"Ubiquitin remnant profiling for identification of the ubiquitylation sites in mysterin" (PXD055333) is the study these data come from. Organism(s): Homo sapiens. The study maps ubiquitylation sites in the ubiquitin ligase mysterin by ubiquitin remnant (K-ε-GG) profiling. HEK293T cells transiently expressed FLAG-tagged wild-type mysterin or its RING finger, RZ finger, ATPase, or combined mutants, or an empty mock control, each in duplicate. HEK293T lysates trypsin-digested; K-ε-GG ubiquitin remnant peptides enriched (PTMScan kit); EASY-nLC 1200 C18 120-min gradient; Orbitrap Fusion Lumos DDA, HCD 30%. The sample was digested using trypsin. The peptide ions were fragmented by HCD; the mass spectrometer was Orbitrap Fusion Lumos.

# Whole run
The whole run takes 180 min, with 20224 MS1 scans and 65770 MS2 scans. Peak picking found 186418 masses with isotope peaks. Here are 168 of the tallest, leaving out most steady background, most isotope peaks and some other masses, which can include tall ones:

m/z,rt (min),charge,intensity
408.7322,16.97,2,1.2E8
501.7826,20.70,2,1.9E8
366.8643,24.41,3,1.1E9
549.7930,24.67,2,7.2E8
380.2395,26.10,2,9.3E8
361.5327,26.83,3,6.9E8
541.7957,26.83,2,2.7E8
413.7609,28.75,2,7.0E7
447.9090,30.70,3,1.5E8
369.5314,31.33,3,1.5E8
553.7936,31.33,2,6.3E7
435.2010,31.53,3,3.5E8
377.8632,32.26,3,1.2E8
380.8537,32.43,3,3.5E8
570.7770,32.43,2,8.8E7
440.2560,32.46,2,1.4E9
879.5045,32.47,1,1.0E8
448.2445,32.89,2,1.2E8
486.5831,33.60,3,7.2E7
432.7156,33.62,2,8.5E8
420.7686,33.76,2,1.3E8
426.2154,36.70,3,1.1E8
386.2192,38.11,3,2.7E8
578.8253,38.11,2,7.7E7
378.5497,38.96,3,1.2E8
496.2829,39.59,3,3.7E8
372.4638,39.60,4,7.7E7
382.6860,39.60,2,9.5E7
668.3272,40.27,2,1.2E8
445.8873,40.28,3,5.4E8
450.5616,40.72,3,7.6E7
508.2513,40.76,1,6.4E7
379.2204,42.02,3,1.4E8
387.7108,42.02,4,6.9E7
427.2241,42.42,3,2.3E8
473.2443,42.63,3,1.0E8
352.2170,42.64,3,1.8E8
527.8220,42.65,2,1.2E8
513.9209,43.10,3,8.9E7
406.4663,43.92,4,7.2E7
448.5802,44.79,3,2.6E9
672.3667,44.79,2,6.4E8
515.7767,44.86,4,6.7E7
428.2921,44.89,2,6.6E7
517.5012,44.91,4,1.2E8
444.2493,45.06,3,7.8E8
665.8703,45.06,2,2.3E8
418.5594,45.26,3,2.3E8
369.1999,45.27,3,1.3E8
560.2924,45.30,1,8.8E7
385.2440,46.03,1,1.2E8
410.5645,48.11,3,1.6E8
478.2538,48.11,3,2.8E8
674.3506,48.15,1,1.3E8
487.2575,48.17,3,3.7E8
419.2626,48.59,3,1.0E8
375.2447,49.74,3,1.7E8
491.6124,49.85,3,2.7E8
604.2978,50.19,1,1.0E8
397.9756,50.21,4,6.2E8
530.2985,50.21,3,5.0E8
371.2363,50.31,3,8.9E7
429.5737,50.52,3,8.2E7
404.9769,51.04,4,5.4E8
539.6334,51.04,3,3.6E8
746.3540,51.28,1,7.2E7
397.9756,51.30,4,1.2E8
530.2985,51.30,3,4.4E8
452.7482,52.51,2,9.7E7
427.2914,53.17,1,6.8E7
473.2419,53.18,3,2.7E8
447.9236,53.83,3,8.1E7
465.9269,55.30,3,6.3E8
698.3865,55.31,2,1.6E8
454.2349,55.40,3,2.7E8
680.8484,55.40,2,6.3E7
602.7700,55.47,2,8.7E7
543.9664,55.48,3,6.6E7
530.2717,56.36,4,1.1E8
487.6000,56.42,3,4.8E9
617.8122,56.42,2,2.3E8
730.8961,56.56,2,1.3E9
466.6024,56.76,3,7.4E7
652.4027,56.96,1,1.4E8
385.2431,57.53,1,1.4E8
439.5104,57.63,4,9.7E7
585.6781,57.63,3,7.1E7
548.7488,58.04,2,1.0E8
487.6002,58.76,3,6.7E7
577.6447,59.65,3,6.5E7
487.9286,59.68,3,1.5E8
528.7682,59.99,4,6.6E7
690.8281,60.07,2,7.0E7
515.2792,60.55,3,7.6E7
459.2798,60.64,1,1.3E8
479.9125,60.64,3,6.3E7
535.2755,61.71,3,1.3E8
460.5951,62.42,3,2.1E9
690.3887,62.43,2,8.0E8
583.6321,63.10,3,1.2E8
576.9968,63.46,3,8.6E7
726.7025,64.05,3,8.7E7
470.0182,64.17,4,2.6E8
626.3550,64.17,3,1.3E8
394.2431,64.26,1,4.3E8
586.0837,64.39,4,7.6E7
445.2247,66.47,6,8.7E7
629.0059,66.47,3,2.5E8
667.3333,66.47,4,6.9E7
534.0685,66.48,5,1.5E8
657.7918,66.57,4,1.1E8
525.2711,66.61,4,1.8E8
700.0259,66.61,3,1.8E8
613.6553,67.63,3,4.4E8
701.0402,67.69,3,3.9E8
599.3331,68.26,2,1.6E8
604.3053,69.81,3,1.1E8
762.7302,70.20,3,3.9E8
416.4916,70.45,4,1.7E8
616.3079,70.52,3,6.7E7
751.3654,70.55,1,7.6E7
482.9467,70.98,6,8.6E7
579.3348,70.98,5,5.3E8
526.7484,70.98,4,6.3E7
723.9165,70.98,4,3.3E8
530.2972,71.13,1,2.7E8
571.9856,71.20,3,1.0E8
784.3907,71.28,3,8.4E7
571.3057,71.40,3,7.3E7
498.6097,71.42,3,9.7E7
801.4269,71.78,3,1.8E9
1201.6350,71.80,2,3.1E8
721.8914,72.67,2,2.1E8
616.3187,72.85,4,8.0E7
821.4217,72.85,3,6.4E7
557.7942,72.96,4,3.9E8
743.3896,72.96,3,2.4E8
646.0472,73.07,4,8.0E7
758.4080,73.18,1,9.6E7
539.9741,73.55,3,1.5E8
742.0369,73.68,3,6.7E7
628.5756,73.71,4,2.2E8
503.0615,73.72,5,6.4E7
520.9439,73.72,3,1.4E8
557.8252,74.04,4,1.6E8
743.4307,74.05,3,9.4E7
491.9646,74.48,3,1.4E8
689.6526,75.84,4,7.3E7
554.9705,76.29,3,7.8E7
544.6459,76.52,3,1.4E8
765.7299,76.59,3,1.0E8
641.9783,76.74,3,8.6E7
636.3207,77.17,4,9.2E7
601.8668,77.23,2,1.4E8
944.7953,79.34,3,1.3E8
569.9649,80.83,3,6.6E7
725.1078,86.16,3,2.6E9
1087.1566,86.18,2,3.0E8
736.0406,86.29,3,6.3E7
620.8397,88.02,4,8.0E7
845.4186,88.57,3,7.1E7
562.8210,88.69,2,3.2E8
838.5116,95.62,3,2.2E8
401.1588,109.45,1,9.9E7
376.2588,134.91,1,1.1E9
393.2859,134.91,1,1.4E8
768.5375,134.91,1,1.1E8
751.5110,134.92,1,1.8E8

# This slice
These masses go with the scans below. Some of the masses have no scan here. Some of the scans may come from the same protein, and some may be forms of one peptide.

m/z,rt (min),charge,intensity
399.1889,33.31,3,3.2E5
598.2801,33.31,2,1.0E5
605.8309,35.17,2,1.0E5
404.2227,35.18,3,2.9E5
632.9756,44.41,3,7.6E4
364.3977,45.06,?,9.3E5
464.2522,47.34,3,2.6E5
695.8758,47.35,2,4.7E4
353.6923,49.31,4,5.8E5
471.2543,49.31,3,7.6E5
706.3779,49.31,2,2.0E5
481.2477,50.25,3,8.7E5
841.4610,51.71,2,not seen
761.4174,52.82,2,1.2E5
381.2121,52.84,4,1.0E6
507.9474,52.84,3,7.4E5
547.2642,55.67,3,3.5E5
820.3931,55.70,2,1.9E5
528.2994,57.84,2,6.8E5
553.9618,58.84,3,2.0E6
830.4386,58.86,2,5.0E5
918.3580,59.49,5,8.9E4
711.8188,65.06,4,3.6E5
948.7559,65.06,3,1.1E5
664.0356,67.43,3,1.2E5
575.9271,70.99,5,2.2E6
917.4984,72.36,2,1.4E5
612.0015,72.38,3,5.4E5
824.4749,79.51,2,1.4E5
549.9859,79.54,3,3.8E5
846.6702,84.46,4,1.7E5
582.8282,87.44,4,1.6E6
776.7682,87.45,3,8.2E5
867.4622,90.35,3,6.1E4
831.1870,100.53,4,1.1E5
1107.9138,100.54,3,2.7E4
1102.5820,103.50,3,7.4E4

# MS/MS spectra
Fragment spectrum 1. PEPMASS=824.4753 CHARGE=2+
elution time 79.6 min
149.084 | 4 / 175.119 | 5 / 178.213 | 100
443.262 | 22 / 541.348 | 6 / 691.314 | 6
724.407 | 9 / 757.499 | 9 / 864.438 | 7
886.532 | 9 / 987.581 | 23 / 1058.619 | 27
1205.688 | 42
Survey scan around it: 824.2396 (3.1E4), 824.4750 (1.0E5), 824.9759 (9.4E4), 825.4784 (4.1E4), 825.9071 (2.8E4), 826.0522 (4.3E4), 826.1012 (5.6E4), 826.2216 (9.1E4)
Call: SLK[+114.0429]FATEAAITILR (high, 99%)
Ion assignments: 175.12 = y1+ | 443.26 = b3+ | 724.41 = y12++ | 757.50 = y7+ | 886.53 = y8+ | 987.58 = y9+ | 1058.62 = y10+ | 1205.69 = y11+

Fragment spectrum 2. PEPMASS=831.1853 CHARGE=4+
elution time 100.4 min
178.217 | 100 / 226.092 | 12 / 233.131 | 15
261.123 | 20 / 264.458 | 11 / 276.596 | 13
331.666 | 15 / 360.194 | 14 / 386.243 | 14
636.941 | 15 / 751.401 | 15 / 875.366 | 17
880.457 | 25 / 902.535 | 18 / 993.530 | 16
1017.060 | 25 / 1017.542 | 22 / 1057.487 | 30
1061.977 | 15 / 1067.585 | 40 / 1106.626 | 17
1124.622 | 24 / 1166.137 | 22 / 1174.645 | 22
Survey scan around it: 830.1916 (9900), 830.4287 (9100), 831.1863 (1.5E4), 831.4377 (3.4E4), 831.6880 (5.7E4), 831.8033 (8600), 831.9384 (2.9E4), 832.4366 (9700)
Call: M[+15.9949]LVDDIGDVTITNDGATILK[+114.0429]LLEVEHPAAK (fairly high, 90%)
Ion assignments: 233.13 = a2+ | 261.12 = b2+ | 360.19 = b3+ | 386.24 = y4+ | 751.40 = y7+ | 875.37 = b8+ | 880.46 = y8+ | 902.54 = y16++ | 993.53 = y9+ | 1017.06 = y18++ | 1057.49 = b10-H2O+ | 1067.59 = y19++ | 1106.63 = y10+ | 1166.14 = y21-NH3++ | 1174.65 = y21++

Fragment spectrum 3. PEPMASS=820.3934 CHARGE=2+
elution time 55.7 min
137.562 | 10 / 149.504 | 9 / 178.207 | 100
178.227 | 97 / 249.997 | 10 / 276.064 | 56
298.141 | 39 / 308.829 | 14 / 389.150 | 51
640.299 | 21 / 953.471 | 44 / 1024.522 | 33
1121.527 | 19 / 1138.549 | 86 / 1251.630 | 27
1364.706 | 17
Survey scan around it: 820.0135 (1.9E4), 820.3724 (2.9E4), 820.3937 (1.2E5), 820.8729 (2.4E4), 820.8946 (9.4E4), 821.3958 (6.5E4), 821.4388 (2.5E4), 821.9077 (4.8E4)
Call: DC[+57.0215]LINAAK[+114.0429]TSMSSK (fairly high, 90%)
Ion assignments: 276.06 = b2+ | 389.15 = b3+ | 640.30 = y6+ | 953.47 = y8+ | 1024.52 = y9+ | 1121.53 = y10-NH3+ | 1138.55 = y10+ | 1251.63 = y11+ | 1364.71 = y12+

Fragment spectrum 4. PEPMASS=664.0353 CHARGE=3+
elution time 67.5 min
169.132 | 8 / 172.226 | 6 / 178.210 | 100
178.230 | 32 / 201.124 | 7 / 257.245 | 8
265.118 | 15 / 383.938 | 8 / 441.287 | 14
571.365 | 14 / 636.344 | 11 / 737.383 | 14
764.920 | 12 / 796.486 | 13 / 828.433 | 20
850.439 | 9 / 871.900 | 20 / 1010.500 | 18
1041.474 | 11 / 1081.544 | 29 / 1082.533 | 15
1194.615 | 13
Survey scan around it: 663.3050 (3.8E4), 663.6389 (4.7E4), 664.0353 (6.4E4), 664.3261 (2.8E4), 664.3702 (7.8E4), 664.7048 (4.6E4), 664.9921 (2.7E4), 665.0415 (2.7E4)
Call: RIVNAK[+114.0429]IAC[+57.0215]LDFSLQK (fairly high, 90%)
Ion assignments: 737.38 = y6+ | 796.49 = b6+ | 1010.50 = y8+ | 1081.54 = y9+ | 1194.62 = y10+

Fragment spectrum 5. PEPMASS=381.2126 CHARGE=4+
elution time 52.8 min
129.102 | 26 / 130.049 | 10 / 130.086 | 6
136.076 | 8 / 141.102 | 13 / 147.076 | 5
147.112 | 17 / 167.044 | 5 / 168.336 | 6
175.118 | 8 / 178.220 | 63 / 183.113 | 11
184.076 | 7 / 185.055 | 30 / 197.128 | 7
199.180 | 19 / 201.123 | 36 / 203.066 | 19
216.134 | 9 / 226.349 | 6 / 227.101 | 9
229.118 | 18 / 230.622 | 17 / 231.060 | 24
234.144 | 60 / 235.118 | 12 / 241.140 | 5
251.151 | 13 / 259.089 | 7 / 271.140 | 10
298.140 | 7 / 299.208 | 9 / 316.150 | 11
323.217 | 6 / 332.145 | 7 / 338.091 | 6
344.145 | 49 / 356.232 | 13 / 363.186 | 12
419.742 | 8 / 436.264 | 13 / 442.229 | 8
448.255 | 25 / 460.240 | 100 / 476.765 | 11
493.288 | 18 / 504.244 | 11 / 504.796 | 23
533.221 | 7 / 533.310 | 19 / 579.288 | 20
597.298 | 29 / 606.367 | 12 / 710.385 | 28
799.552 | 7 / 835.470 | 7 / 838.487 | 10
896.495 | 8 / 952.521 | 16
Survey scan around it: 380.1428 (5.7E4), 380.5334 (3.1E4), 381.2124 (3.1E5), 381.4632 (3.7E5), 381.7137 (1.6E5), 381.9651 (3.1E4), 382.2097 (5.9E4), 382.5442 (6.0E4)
Call: IDDLIK[+114.0429]LHPESK (high, 99%)
Ion assignments: 129.10 = y1-H2O+ | 130.09 = y1-NH3+ | 147.11 = y1+ | 201.12 = a2+ | 203.07 = internal DD-CO | 216.13 = y2-H2O+ | 227.10 = internal PE | 229.12 = b2+ | 230.62 = y4++ | 231.06 = internal DD | 234.14 = y2+ | 235.12 = internal HP | 251.15 = internal LH | 316.15 = a3+ | 344.15 = b3+ | 356.23 = internal IK[+114.0429] | 363.19 = y3+ | 442.23 = y4-H2O+ | 460.24 = y4+ | 476.77 = y7++ | 493.29 = internal K[+114.0429]LH | 533.31 = y8++ | 579.29 = y5-H2O+ | 597.30 = y5+ | 606.37 = internal IK[+114.0429]LH | 710.39 = y6+ | 952.52 = y7+

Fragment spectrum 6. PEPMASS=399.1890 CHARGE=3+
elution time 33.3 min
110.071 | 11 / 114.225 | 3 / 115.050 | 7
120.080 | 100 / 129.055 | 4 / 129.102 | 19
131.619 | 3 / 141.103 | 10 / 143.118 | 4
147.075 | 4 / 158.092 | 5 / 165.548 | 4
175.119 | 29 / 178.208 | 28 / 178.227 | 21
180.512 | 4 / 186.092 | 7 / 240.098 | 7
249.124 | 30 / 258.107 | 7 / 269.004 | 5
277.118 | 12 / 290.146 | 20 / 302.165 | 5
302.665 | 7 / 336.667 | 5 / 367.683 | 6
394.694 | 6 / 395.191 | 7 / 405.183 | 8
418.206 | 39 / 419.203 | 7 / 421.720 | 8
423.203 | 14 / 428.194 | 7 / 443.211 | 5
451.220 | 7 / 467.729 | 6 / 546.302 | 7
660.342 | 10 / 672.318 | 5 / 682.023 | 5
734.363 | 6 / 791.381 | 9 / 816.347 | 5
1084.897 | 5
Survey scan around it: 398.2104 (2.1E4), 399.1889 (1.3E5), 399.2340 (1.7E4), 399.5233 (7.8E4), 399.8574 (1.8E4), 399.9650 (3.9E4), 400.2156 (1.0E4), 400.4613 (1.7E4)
Call: FEQMK[+114.0429]QDR (high, 99%)
Ion assignments: 120.08 = immonium F | 158.09 = y1-NH3+ | 175.12 = y1+ | 240.10 = internal EQ-H2O | 249.12 = a2+ | 258.11 = internal EQ | 277.12 = b2+ | 290.15 = y2+ | 418.21 = y3+ | 451.22 = y6-H2O++ | 660.34 = y4+ | 791.38 = y5+

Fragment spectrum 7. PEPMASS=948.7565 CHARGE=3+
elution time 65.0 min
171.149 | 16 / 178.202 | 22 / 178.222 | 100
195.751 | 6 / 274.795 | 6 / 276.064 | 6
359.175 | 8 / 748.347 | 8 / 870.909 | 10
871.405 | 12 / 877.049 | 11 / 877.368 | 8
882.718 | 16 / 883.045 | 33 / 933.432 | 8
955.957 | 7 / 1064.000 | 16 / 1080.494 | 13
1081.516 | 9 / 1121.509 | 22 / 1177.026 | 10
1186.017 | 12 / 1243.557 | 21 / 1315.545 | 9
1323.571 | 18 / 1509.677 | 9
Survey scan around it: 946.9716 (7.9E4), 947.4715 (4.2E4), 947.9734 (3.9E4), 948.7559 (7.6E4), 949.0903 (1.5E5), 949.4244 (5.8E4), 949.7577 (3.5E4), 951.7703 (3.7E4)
Call: VVC[+57.0215]DEN[+0.9840]GSK[+114.0429]GYGFVHFETQEAAER (fairly high, 85%); something else (very low, 15%)
Ion assignments: 171.15 = a2+ | 359.18 = b3+ | 870.91 = y15++ | 871.41 = y15++ 13C | 882.72 = y22+++ | 883.05 = y22+++ 13C | 933.43 = y8+ | 1064.00 = y18++ | 1080.49 = y9+ | 1121.51 = y19++ | 1177.03 = y20-H2O++ | 1186.02 = y20++ | 1243.56 = y21++ | 1323.57 = y22++

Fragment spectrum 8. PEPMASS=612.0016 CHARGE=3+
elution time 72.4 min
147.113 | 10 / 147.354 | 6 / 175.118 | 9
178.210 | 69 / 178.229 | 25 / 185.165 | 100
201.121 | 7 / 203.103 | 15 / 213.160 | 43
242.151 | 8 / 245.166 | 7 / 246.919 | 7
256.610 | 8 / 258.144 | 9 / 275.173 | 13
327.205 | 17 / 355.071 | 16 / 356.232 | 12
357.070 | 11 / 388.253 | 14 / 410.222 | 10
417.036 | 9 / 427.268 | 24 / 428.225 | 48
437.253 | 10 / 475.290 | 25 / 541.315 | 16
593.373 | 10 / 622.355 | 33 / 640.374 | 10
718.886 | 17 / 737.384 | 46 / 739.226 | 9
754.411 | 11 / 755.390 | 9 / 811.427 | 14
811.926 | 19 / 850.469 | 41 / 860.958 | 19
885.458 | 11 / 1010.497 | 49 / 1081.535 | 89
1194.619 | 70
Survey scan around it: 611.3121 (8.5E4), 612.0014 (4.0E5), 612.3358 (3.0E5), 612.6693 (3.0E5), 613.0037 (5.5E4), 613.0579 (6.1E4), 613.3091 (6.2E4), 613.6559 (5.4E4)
Compared with scan 4, the neutral mass is about 156.10 Da lighter. Shared peaks include that scan's y6+, y8+, y9+ and y10+. Moved by the same mass: scan 4's b6+ to 640.37 (b5+ here).
Call: IVNAK[+114.0429]IAC[+57.0215]LDFSLQK (high, 99%)
Ion assignments: 147.11 = y1+ | 185.17 = a2+ | 213.16 = b2+ | 242.15 = internal LQ | 258.14 = y2-NH3+ | 275.17 = y2+ | 327.21 = b3+ | 356.23 = internal K[+114.0429]I | 388.25 = y3+ | 427.27 = internal AK[+114.0429]I | 428.23 = internal NAK[+114.0429] | 475.29 = y4+ | 622.36 = y5+ | 640.37 = b5+ | 718.89 = y11++ | 737.38 = y6+ | 754.41 = y12++ | 811.43 = y13++ | 811.93 = y13++ 13C | 850.47 = y7+ | 860.96 = y14++ | 1010.50 = y8+ | 1081.54 = y9+ | 1194.62 = y10+

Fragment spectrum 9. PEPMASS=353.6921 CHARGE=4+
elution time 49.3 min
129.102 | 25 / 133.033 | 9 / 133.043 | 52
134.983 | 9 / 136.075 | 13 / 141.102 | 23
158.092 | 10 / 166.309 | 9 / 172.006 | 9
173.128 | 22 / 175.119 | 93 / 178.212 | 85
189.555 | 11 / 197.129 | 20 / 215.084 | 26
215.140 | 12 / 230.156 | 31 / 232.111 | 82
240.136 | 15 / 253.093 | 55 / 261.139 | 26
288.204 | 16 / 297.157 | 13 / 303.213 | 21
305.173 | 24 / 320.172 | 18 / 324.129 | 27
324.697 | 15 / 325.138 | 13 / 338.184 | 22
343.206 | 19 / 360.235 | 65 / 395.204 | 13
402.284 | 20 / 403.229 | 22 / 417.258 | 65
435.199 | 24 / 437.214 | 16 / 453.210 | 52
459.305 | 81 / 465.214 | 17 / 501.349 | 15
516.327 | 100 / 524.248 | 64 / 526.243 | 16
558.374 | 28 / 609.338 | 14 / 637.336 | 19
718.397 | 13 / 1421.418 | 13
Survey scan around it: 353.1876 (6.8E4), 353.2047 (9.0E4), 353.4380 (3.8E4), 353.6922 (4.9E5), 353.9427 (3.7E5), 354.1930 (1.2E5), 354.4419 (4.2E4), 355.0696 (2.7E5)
Call: SLHDALC[+57.0215]VVK[+114.0429]R (high, 99%)
Ion assignments: 133.04 = immonium C(cam) | 158.09 = y1-NH3+ | 173.13 = a2+ | 175.12 = y1+ | 320.17 = b3-H2O+ | 324.13 = internal HDA | 338.18 = b3+ | 417.26 = y2+ | 435.20 = b4-H2O+ | 437.21 = internal LHDA | 453.21 = b4+ | 516.33 = y3+ | 524.25 = b5+ | 609.34 = a6+ | 637.34 = b6+

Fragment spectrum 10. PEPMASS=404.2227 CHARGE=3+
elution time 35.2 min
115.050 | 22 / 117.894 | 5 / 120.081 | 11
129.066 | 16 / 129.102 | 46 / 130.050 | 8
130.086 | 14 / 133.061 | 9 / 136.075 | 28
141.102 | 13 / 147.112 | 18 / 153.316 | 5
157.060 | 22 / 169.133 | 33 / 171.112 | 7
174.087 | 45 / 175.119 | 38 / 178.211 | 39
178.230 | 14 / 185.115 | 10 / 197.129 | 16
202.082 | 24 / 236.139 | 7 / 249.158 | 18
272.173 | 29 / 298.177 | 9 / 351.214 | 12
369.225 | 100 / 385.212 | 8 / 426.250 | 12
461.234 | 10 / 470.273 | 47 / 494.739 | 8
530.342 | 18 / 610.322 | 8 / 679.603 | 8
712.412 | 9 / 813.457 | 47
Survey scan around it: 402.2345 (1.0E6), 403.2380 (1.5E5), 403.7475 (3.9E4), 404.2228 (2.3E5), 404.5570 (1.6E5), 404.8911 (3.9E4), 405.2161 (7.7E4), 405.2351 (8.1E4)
Call: NSPVTK[+114.0429]TPPR (high, 99%)
Ion assignments: 169.13 = internal PV-CO | 174.09 = a2+ | 175.12 = y1+ | 185.12 = y3++ | 197.13 = internal PV | 202.08 = b2+ | 272.17 = y2+ | 298.18 = internal PVT | 351.21 = y3-H2O+ | 369.23 = y3+ | 385.21 = internal SPVT | 470.27 = y4+ | 712.41 = y5+ | 813.46 = y6+

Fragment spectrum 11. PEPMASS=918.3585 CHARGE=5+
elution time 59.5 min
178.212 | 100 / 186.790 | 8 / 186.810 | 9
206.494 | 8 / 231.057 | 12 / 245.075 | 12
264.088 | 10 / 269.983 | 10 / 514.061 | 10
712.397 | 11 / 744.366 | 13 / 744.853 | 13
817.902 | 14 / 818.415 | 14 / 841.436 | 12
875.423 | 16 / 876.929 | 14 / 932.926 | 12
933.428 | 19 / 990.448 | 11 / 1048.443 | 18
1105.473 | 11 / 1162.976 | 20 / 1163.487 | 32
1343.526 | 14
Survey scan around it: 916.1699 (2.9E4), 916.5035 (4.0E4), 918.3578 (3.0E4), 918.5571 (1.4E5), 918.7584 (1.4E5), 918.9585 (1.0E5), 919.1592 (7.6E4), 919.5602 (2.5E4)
Call: VK[+114.0429]LAADEDDDDDDEEDDDEDDDDDDFDDEEAEEKAPVKK (low, 60%); something else (low, 40%)
Ion assignments: 712.40 = b6+ | 744.37 = y13++ | 817.90 = y14++ | 841.44 = b7+ | 875.42 = y15++ | 932.93 = y16++ | 933.43 = y16++ 13C | 990.45 = y17++ | 1105.47 = y19++ | 1162.98 = y20++ | 1163.49 = y20++ 13C

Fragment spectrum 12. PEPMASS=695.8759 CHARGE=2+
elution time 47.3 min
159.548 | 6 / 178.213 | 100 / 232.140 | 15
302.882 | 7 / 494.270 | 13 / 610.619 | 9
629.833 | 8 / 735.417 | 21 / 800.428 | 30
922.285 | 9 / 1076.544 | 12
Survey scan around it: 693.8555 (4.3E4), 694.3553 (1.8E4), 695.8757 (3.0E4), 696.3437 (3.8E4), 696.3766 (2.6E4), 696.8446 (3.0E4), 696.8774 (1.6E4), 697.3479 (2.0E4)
Call: ELNGK[+114.0429]QIYVGR (fairly high, 90%)
Ion assignments: 232.14 = y2+ | 494.27 = y4+ | 735.42 = y6+

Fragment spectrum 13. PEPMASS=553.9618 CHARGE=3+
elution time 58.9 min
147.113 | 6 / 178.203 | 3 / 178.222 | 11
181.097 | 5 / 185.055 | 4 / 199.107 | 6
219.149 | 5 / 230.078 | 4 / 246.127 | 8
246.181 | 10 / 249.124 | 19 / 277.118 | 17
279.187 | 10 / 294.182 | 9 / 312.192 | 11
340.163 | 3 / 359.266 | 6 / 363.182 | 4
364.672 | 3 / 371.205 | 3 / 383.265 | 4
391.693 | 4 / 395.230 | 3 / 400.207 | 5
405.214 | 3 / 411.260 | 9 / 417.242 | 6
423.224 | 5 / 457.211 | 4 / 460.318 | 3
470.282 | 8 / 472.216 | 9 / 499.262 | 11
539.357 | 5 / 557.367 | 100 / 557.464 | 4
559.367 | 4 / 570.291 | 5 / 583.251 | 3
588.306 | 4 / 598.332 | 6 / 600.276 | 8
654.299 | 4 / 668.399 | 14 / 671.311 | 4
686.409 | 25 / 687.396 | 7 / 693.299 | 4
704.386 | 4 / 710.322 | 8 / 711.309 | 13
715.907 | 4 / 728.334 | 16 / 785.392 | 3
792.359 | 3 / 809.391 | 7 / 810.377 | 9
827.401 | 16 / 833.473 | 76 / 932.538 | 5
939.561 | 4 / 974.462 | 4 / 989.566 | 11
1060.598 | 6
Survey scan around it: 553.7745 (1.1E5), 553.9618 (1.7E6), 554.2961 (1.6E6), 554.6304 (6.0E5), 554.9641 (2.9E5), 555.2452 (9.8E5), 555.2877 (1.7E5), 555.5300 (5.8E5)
Call: DNK[+114.0429]QAGVFEPTIVK (high, 99%)
Ion assignments: 147.11 = y1+ | 181.10 = internal PT-H2O | 199.11 = internal PT | 230.08 = b2+ | 246.18 = y2+ | 249.12 = internal FE-CO | 277.12 = internal FE | 279.19 = y5++ | 294.18 = internal PTI-H2O | 312.19 = internal PTI | 359.27 = y3+ | 364.67 = b6++ | 371.21 = internal K[+114.0429]Q | 411.26 = internal PTIV | 417.24 = y7++ | 460.32 = y4+ | 472.22 = b3+ | 499.26 = internal K[+114.0429]QAG | 539.36 = y5-H2O+ | 557.37 = y5+ | 583.25 = b4-NH3+ | 600.28 = b4+ | 668.40 = y6-H2O+ | 671.31 = b5+ | 686.41 = y6+ | 710.32 = b6-H2O+ | 711.31 = b6-NH3+ | 715.91 = y12++ | 728.33 = b6+ | 809.39 = b7-H2O+ | 810.38 = b7-NH3+ | 827.40 = b7+ | 833.47 = y7+ | 932.54 = y8+ | 974.46 = b8+ | 989.57 = y9+ | 1060.60 = y10+

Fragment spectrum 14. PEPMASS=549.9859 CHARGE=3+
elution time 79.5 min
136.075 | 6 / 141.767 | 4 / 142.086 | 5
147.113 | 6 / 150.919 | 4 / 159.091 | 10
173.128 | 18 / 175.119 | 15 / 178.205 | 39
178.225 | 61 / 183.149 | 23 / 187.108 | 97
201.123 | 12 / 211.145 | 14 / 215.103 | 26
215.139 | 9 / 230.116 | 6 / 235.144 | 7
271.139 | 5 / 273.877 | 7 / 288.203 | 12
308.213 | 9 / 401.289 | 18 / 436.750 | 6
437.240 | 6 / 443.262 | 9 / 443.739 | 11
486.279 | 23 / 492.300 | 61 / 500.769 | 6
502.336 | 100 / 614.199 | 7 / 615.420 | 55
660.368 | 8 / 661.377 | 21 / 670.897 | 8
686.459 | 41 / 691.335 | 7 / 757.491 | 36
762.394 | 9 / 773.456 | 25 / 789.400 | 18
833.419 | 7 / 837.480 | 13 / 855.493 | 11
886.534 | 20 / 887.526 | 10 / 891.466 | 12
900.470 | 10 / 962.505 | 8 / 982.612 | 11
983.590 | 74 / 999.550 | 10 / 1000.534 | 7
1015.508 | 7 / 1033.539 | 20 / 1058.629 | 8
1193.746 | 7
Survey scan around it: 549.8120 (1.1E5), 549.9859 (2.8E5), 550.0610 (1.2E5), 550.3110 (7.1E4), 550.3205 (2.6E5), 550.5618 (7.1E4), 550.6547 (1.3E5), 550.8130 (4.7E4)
Same neutral mass as scan 1, in a different charge state and at about the same time. Shared peaks include that scan's b3+, y1+, y7+, y8+ and y10+.
Call: SLK[+114.0429]FATEAAITILR (high, 99%)
Ion assignments: 173.13 = a2+ | 175.12 = y1+ | 201.12 = b2+ | 288.20 = y2+ | 308.21 = y5++ | 401.29 = y3+ | 443.26 = b3+ | 502.34 = y4+ | 615.42 = y5+ | 661.38 = b5+ | 686.46 = y6+ | 757.49 = y7+ | 886.53 = y8+ | 891.47 = b7+ | 962.51 = b8+ | 1015.51 = b9-H2O+ | 1033.54 = b9+ | 1058.63 = y10+

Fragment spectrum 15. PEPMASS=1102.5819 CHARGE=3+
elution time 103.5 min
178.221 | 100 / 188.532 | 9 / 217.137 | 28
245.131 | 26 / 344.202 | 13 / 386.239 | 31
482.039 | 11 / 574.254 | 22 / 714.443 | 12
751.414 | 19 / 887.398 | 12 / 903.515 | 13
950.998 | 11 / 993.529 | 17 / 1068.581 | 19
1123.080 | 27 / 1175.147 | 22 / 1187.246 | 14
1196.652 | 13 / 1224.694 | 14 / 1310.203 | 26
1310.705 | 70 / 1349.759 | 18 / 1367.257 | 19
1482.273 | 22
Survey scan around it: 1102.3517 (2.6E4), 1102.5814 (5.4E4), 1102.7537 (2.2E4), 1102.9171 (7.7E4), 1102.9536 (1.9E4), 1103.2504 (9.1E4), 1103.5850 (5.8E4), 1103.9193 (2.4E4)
Against scan 2, the neutral mass is about 15.99 Da lighter. Shared peaks include scan 2's y4+, y7+ and y9+. Moved by the same mass: scan 2's b2+ to 245.13, b3+ to 344.20.
Call: MLVDDIGDVTITNDGATILK[+114.0429]LLEVEHPAAK (low, 60%); something else (low, 40%)
Ion assignments: 217.14 = a2+ | 245.13 = b2+ | 344.20 = b3+ | 386.24 = y4+ | 574.25 = b5+ | 751.41 = y7+ | 993.53 = y9+ | 1310.20 = y24++ | 1310.71 = y24++ 13C

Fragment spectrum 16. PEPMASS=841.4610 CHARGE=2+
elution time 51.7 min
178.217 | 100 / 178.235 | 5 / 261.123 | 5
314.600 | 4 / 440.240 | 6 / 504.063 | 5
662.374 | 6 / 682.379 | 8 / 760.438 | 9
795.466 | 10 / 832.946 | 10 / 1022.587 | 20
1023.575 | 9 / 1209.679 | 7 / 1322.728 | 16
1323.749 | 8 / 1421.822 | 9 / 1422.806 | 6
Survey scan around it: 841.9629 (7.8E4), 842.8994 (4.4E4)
Call: YPVNSVNILK[+114.0429]AHGR (fairly high, 90%)
Ion assignments: 261.12 = b2+ | 440.24 = y4+ | 682.38 = y5+ | 795.47 = y6+ | 832.95 = precursor-NH3++ | 1022.59 = y8+ | 1322.73 = y11+ | 1421.82 = y12+

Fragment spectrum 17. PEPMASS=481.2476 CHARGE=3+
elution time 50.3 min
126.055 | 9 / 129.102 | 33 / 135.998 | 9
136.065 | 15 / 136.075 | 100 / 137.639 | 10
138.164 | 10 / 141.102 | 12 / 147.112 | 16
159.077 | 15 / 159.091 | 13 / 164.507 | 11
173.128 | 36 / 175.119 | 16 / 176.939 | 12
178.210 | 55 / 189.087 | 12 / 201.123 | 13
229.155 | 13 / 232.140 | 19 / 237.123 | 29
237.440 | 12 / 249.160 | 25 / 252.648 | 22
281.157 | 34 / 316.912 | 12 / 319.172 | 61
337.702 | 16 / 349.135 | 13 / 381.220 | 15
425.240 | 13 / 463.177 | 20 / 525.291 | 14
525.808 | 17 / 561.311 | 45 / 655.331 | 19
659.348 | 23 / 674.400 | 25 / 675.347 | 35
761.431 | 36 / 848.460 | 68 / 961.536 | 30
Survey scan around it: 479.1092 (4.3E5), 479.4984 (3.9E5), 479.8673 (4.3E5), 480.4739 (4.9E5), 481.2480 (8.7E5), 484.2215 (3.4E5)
Call: ESTYLSSLK[+114.0429]GSR (high, 99%)
Ion assignments: 136.08 = immonium Y | 173.13 = internal LS-CO | 175.12 = y1+ | 189.09 = a2+ | 201.12 = internal LS | 281.16 = y4++ | 319.17 = y3+ | 337.70 = y5++ | 381.22 = y6++ | 463.18 = b4-H2O+ | 561.31 = y4+ | 674.40 = y5+ | 761.43 = y6+ | 848.46 = y7+ | 961.54 = y8+

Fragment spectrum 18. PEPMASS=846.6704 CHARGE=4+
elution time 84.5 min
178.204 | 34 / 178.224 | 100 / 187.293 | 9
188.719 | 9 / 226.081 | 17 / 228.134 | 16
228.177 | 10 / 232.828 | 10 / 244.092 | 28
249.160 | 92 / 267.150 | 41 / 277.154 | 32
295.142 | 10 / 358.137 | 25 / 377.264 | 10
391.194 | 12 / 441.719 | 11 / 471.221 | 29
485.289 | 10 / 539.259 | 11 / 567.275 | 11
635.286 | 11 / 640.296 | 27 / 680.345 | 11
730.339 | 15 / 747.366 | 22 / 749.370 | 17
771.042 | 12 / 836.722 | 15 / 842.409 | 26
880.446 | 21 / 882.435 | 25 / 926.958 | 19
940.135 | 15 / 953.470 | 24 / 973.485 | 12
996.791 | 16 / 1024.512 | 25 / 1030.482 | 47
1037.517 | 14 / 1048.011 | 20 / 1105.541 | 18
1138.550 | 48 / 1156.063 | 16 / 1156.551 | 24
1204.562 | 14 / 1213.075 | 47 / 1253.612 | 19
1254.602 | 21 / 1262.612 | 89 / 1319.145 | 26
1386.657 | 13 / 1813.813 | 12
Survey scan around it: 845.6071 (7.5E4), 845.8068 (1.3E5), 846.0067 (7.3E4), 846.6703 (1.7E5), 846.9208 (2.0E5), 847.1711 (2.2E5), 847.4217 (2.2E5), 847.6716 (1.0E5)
Relative to scan 3, this peptide measures about 1743.88 Da heavier. The peaks in common include scan 3's y6+, y8+, y9+ and y10+.
Call: YINENLIVNTDELGRDC[+57.0215]LINAAK[+114.0429]TSMSSK (high, 99%)
Ion assignments: 226.08 = internal NE-H2O | 228.13 = internal IN | 244.09 = internal NE | 249.16 = a2+ | 277.15 = b2+ | 358.14 = internal NEN | 391.19 = b3+ | 441.72 = y7++ | 471.22 = internal INEN | 539.26 = y5+ | 640.30 = y6+ | 730.34 = b6-NH3+ | 747.37 = b6+ | 771.04 = y20+++ | 842.41 = precursor-NH3++++ | 882.44 = y7+ | 926.96 = y16++ | 953.47 = y8+ | 1024.51 = y9+ | 1048.01 = y18++ | 1105.54 = y19++ | 1138.55 = y10+ | 1156.06 = y20++ | 1204.56 = y21-NH3++ | 1213.08 = y21++ | 1253.61 = y22-H2O++ | 1262.61 = y22++ | 1319.15 = y23++

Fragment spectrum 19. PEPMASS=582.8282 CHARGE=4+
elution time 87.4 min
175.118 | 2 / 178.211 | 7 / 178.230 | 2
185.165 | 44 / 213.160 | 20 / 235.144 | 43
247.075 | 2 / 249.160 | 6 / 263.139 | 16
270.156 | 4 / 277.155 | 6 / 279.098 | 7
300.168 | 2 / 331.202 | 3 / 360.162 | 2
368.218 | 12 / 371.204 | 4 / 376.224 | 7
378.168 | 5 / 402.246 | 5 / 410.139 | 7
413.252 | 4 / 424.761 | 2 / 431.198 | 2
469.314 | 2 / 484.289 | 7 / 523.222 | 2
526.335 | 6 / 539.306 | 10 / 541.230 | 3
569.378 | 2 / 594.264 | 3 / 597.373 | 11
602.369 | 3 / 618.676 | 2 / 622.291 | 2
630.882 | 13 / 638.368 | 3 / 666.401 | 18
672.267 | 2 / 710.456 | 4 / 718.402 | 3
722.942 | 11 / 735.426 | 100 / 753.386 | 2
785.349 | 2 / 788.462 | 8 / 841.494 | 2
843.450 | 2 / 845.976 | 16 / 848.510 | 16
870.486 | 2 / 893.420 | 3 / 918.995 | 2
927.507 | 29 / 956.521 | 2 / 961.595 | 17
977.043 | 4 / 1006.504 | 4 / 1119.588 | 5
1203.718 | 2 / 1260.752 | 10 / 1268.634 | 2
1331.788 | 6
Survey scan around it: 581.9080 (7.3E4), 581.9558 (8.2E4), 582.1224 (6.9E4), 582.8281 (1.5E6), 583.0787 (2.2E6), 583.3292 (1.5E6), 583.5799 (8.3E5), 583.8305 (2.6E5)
Call: VLYVYDMLAGK[+114.0429]LIPVHQVR (high, 99%)
Ion assignments: 175.12 = y1+ | 185.17 = a2+ | 213.16 = b2+ | 235.14 = internal YV-CO | 247.08 = internal DM | 249.16 = internal LY-CO | 263.14 = internal YV | 270.16 = y4++ | 277.16 = internal LY | 279.10 = internal YD | 300.17 = internal GK[+114.0429] | 360.16 = internal DML | 368.22 = y6++ | 371.20 = internal AGK[+114.0429] | 376.22 = b3+ | 378.17 = internal VYD | 402.25 = y3+ | 410.14 = internal YDM | 413.25 = internal GK[+114.0429]L | 424.76 = y7++ | 431.20 = internal DMLA | 469.31 = internal K[+114.0429]LI | 484.29 = internal LAGK[+114.0429] | 523.22 = internal YDML | 526.34 = internal GK[+114.0429]LI | 539.31 = y4+ | 541.23 = internal YVYD | 602.37 = y9++ | 618.68 = y15+++ | 630.88 = y10++ | 638.37 = y5+ | 666.40 = y11++ | 718.40 = y6-NH3+ | 722.94 = y12++ | 735.43 = y6+ | 753.39 = b6+ | 788.46 = y13++ | 845.98 = b14++ | 848.51 = y7+ | 919.00 = y15-NH3++ | 927.51 = y15++ | 961.60 = y8+ | 977.04 = y16++ | 1203.72 = y9+ | 1260.75 = y10+ | 1331.79 = y11+

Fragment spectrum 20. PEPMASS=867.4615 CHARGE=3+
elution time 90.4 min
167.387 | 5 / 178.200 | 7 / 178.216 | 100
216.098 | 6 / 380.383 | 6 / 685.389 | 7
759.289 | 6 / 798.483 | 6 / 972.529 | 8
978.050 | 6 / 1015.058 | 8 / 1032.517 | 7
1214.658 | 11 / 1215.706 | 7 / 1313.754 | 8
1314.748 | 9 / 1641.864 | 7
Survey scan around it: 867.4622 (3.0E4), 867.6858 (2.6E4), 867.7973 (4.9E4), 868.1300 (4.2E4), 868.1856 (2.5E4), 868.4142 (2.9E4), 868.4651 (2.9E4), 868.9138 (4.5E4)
Call: SQNVM[+15.9949]AAASIANIVK[+114.0429]SSLGPVGLDK (fairly high, 90%)
Ion assignments: 216.10 = b2+ | 685.39 = y7+ | 798.48 = y8+ | 972.53 = y10+ | 1214.66 = y11+ | 1313.75 = y12+ | 1314.75 = y12+ 13C

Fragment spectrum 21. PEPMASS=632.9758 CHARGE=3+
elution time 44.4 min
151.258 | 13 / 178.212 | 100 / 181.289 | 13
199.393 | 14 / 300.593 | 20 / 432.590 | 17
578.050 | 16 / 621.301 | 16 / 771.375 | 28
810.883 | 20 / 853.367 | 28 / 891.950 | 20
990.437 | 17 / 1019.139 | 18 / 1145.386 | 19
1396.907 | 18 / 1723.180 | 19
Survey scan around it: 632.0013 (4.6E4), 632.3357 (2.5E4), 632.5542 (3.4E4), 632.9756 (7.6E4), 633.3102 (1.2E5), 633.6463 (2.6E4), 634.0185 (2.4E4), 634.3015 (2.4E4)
Call: NK[+114.0429]NISHVHTMDFSPR (low, 60%); something else (low, 40%)
Ion assignments: 621.30 = y5+ | 891.95 = y14++ | 990.44 = y8+

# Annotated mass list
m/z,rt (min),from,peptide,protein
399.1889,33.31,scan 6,FEQMK[+114.0429]QDR,PABPC1 (or a close relative)
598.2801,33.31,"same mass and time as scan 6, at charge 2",FEQMK[+114.0429]QDR,PABPC1 (or a close relative)
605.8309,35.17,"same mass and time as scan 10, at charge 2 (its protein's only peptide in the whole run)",NSPVTK[+114.0429]TPPR,EIF4EBP1 (rests on one peptide)
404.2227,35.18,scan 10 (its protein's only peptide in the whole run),NSPVTK[+114.0429]TPPR,EIF4EBP1 (rests on one peptide)
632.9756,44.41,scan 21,NK[+114.0429]NISHVHTMDFSPR (uncertain),"UTP18, if the peptide is right"
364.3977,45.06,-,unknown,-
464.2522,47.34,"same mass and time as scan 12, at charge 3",ELNGK[+114.0429]QIYVGR,PABPC1 (or a close relative)
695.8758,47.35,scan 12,ELNGK[+114.0429]QIYVGR,PABPC1 (or a close relative)
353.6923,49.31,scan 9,SLHDALC[+57.0215]VVK[+114.0429]R,TCP1
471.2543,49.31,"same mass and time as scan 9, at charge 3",SLHDALC[+57.0215]VVK[+114.0429]R,TCP1
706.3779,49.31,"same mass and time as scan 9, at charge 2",SLHDALC[+57.0215]VVK[+114.0429]R,TCP1
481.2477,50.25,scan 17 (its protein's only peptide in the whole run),ESTYLSSLK[+114.0429]GSR,NAB2 (rests on one peptide)
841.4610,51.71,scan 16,YPVNSVNILK[+114.0429]AHGR,TCP1
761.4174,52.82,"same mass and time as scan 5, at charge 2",IDDLIK[+114.0429]LHPESK,TCP1
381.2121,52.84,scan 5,IDDLIK[+114.0429]LHPESK,TCP1
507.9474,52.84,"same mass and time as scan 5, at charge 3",IDDLIK[+114.0429]LHPESK,TCP1
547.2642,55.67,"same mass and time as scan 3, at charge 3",DC[+57.0215]LINAAK[+114.0429]TSMSSK,TCP1
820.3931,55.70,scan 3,DC[+57.0215]LINAAK[+114.0429]TSMSSK,TCP1
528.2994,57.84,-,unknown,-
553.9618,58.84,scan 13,DNK[+114.0429]QAGVFEPTIVK,TCP1
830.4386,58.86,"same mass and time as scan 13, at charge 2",DNK[+114.0429]QAGVFEPTIVK,TCP1
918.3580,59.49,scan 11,VK[+114.0429]LAADEDDDDDDEEDDDEDDDDDDFDDEEAEEKAPVKK (uncertain),"NPM1, if the peptide is right"
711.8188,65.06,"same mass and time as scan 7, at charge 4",VVC[+57.0215]DEN[+0.9840]GSK[+114.0429]GYGFVHFETQEAAER,PABPC1
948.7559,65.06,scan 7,VVC[+57.0215]DEN[+0.9840]GSK[+114.0429]GYGFVHFETQEAAER,PABPC1
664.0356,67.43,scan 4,RIVNAK[+114.0429]IAC[+57.0215]LDFSLQK,TCP1
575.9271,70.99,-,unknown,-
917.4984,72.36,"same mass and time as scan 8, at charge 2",IVNAK[+114.0429]IAC[+57.0215]LDFSLQK,TCP1
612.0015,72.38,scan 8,IVNAK[+114.0429]IAC[+57.0215]LDFSLQK,TCP1
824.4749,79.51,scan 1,SLK[+114.0429]FATEAAITILR,TCP1
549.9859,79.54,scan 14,SLK[+114.0429]FATEAAITILR,TCP1
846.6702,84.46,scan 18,YINENLIVNTDELGRDC[+57.0215]LINAAK[+114.0429]TSMSSK,TCP1
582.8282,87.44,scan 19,VLYVYDMLAGK[+114.0429]LIPVHQVR,UTP18
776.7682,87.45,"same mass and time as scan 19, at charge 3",VLYVYDMLAGK[+114.0429]LIPVHQVR,UTP18
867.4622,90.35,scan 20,SQNVM[+15.9949]AAASIANIVK[+114.0429]SSLGPVGLDK,TCP1
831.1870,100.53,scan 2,M[+15.9949]LVDDIGDVTITNDGATILK[+114.0429]LLEVEHPAAK,TCP1
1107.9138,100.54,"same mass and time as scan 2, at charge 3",M[+15.9949]LVDDIGDVTITNDGATILK[+114.0429]LLEVEHPAAK,TCP1
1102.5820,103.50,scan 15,MLVDDIGDVTITNDGATILK[+114.0429]LLEVEHPAAK (uncertain),"TCP1, if the peptide is right"

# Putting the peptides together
- Scans 1, 2, 3, 4, 5, 8, 9, 13, 14, 16, 18 and 20: 11 peptides of T-complex protein 1 subunit alpha (TCP1, P17987). These scans cover residues 19-73, 131-159, 190-203, 228-243, 391-401, 497-510 and 513-538 of its 556 residues. Scan 15 may belong here too.
- Scans 6, 7 and 12: 3 peptides of Polyadenylate-binding protein 1 (PABPC1, P11940). These scans cover residues 130-153, 255-265 and 280-287 of its 636 residues. 2 of the peptides could also come from a close relative.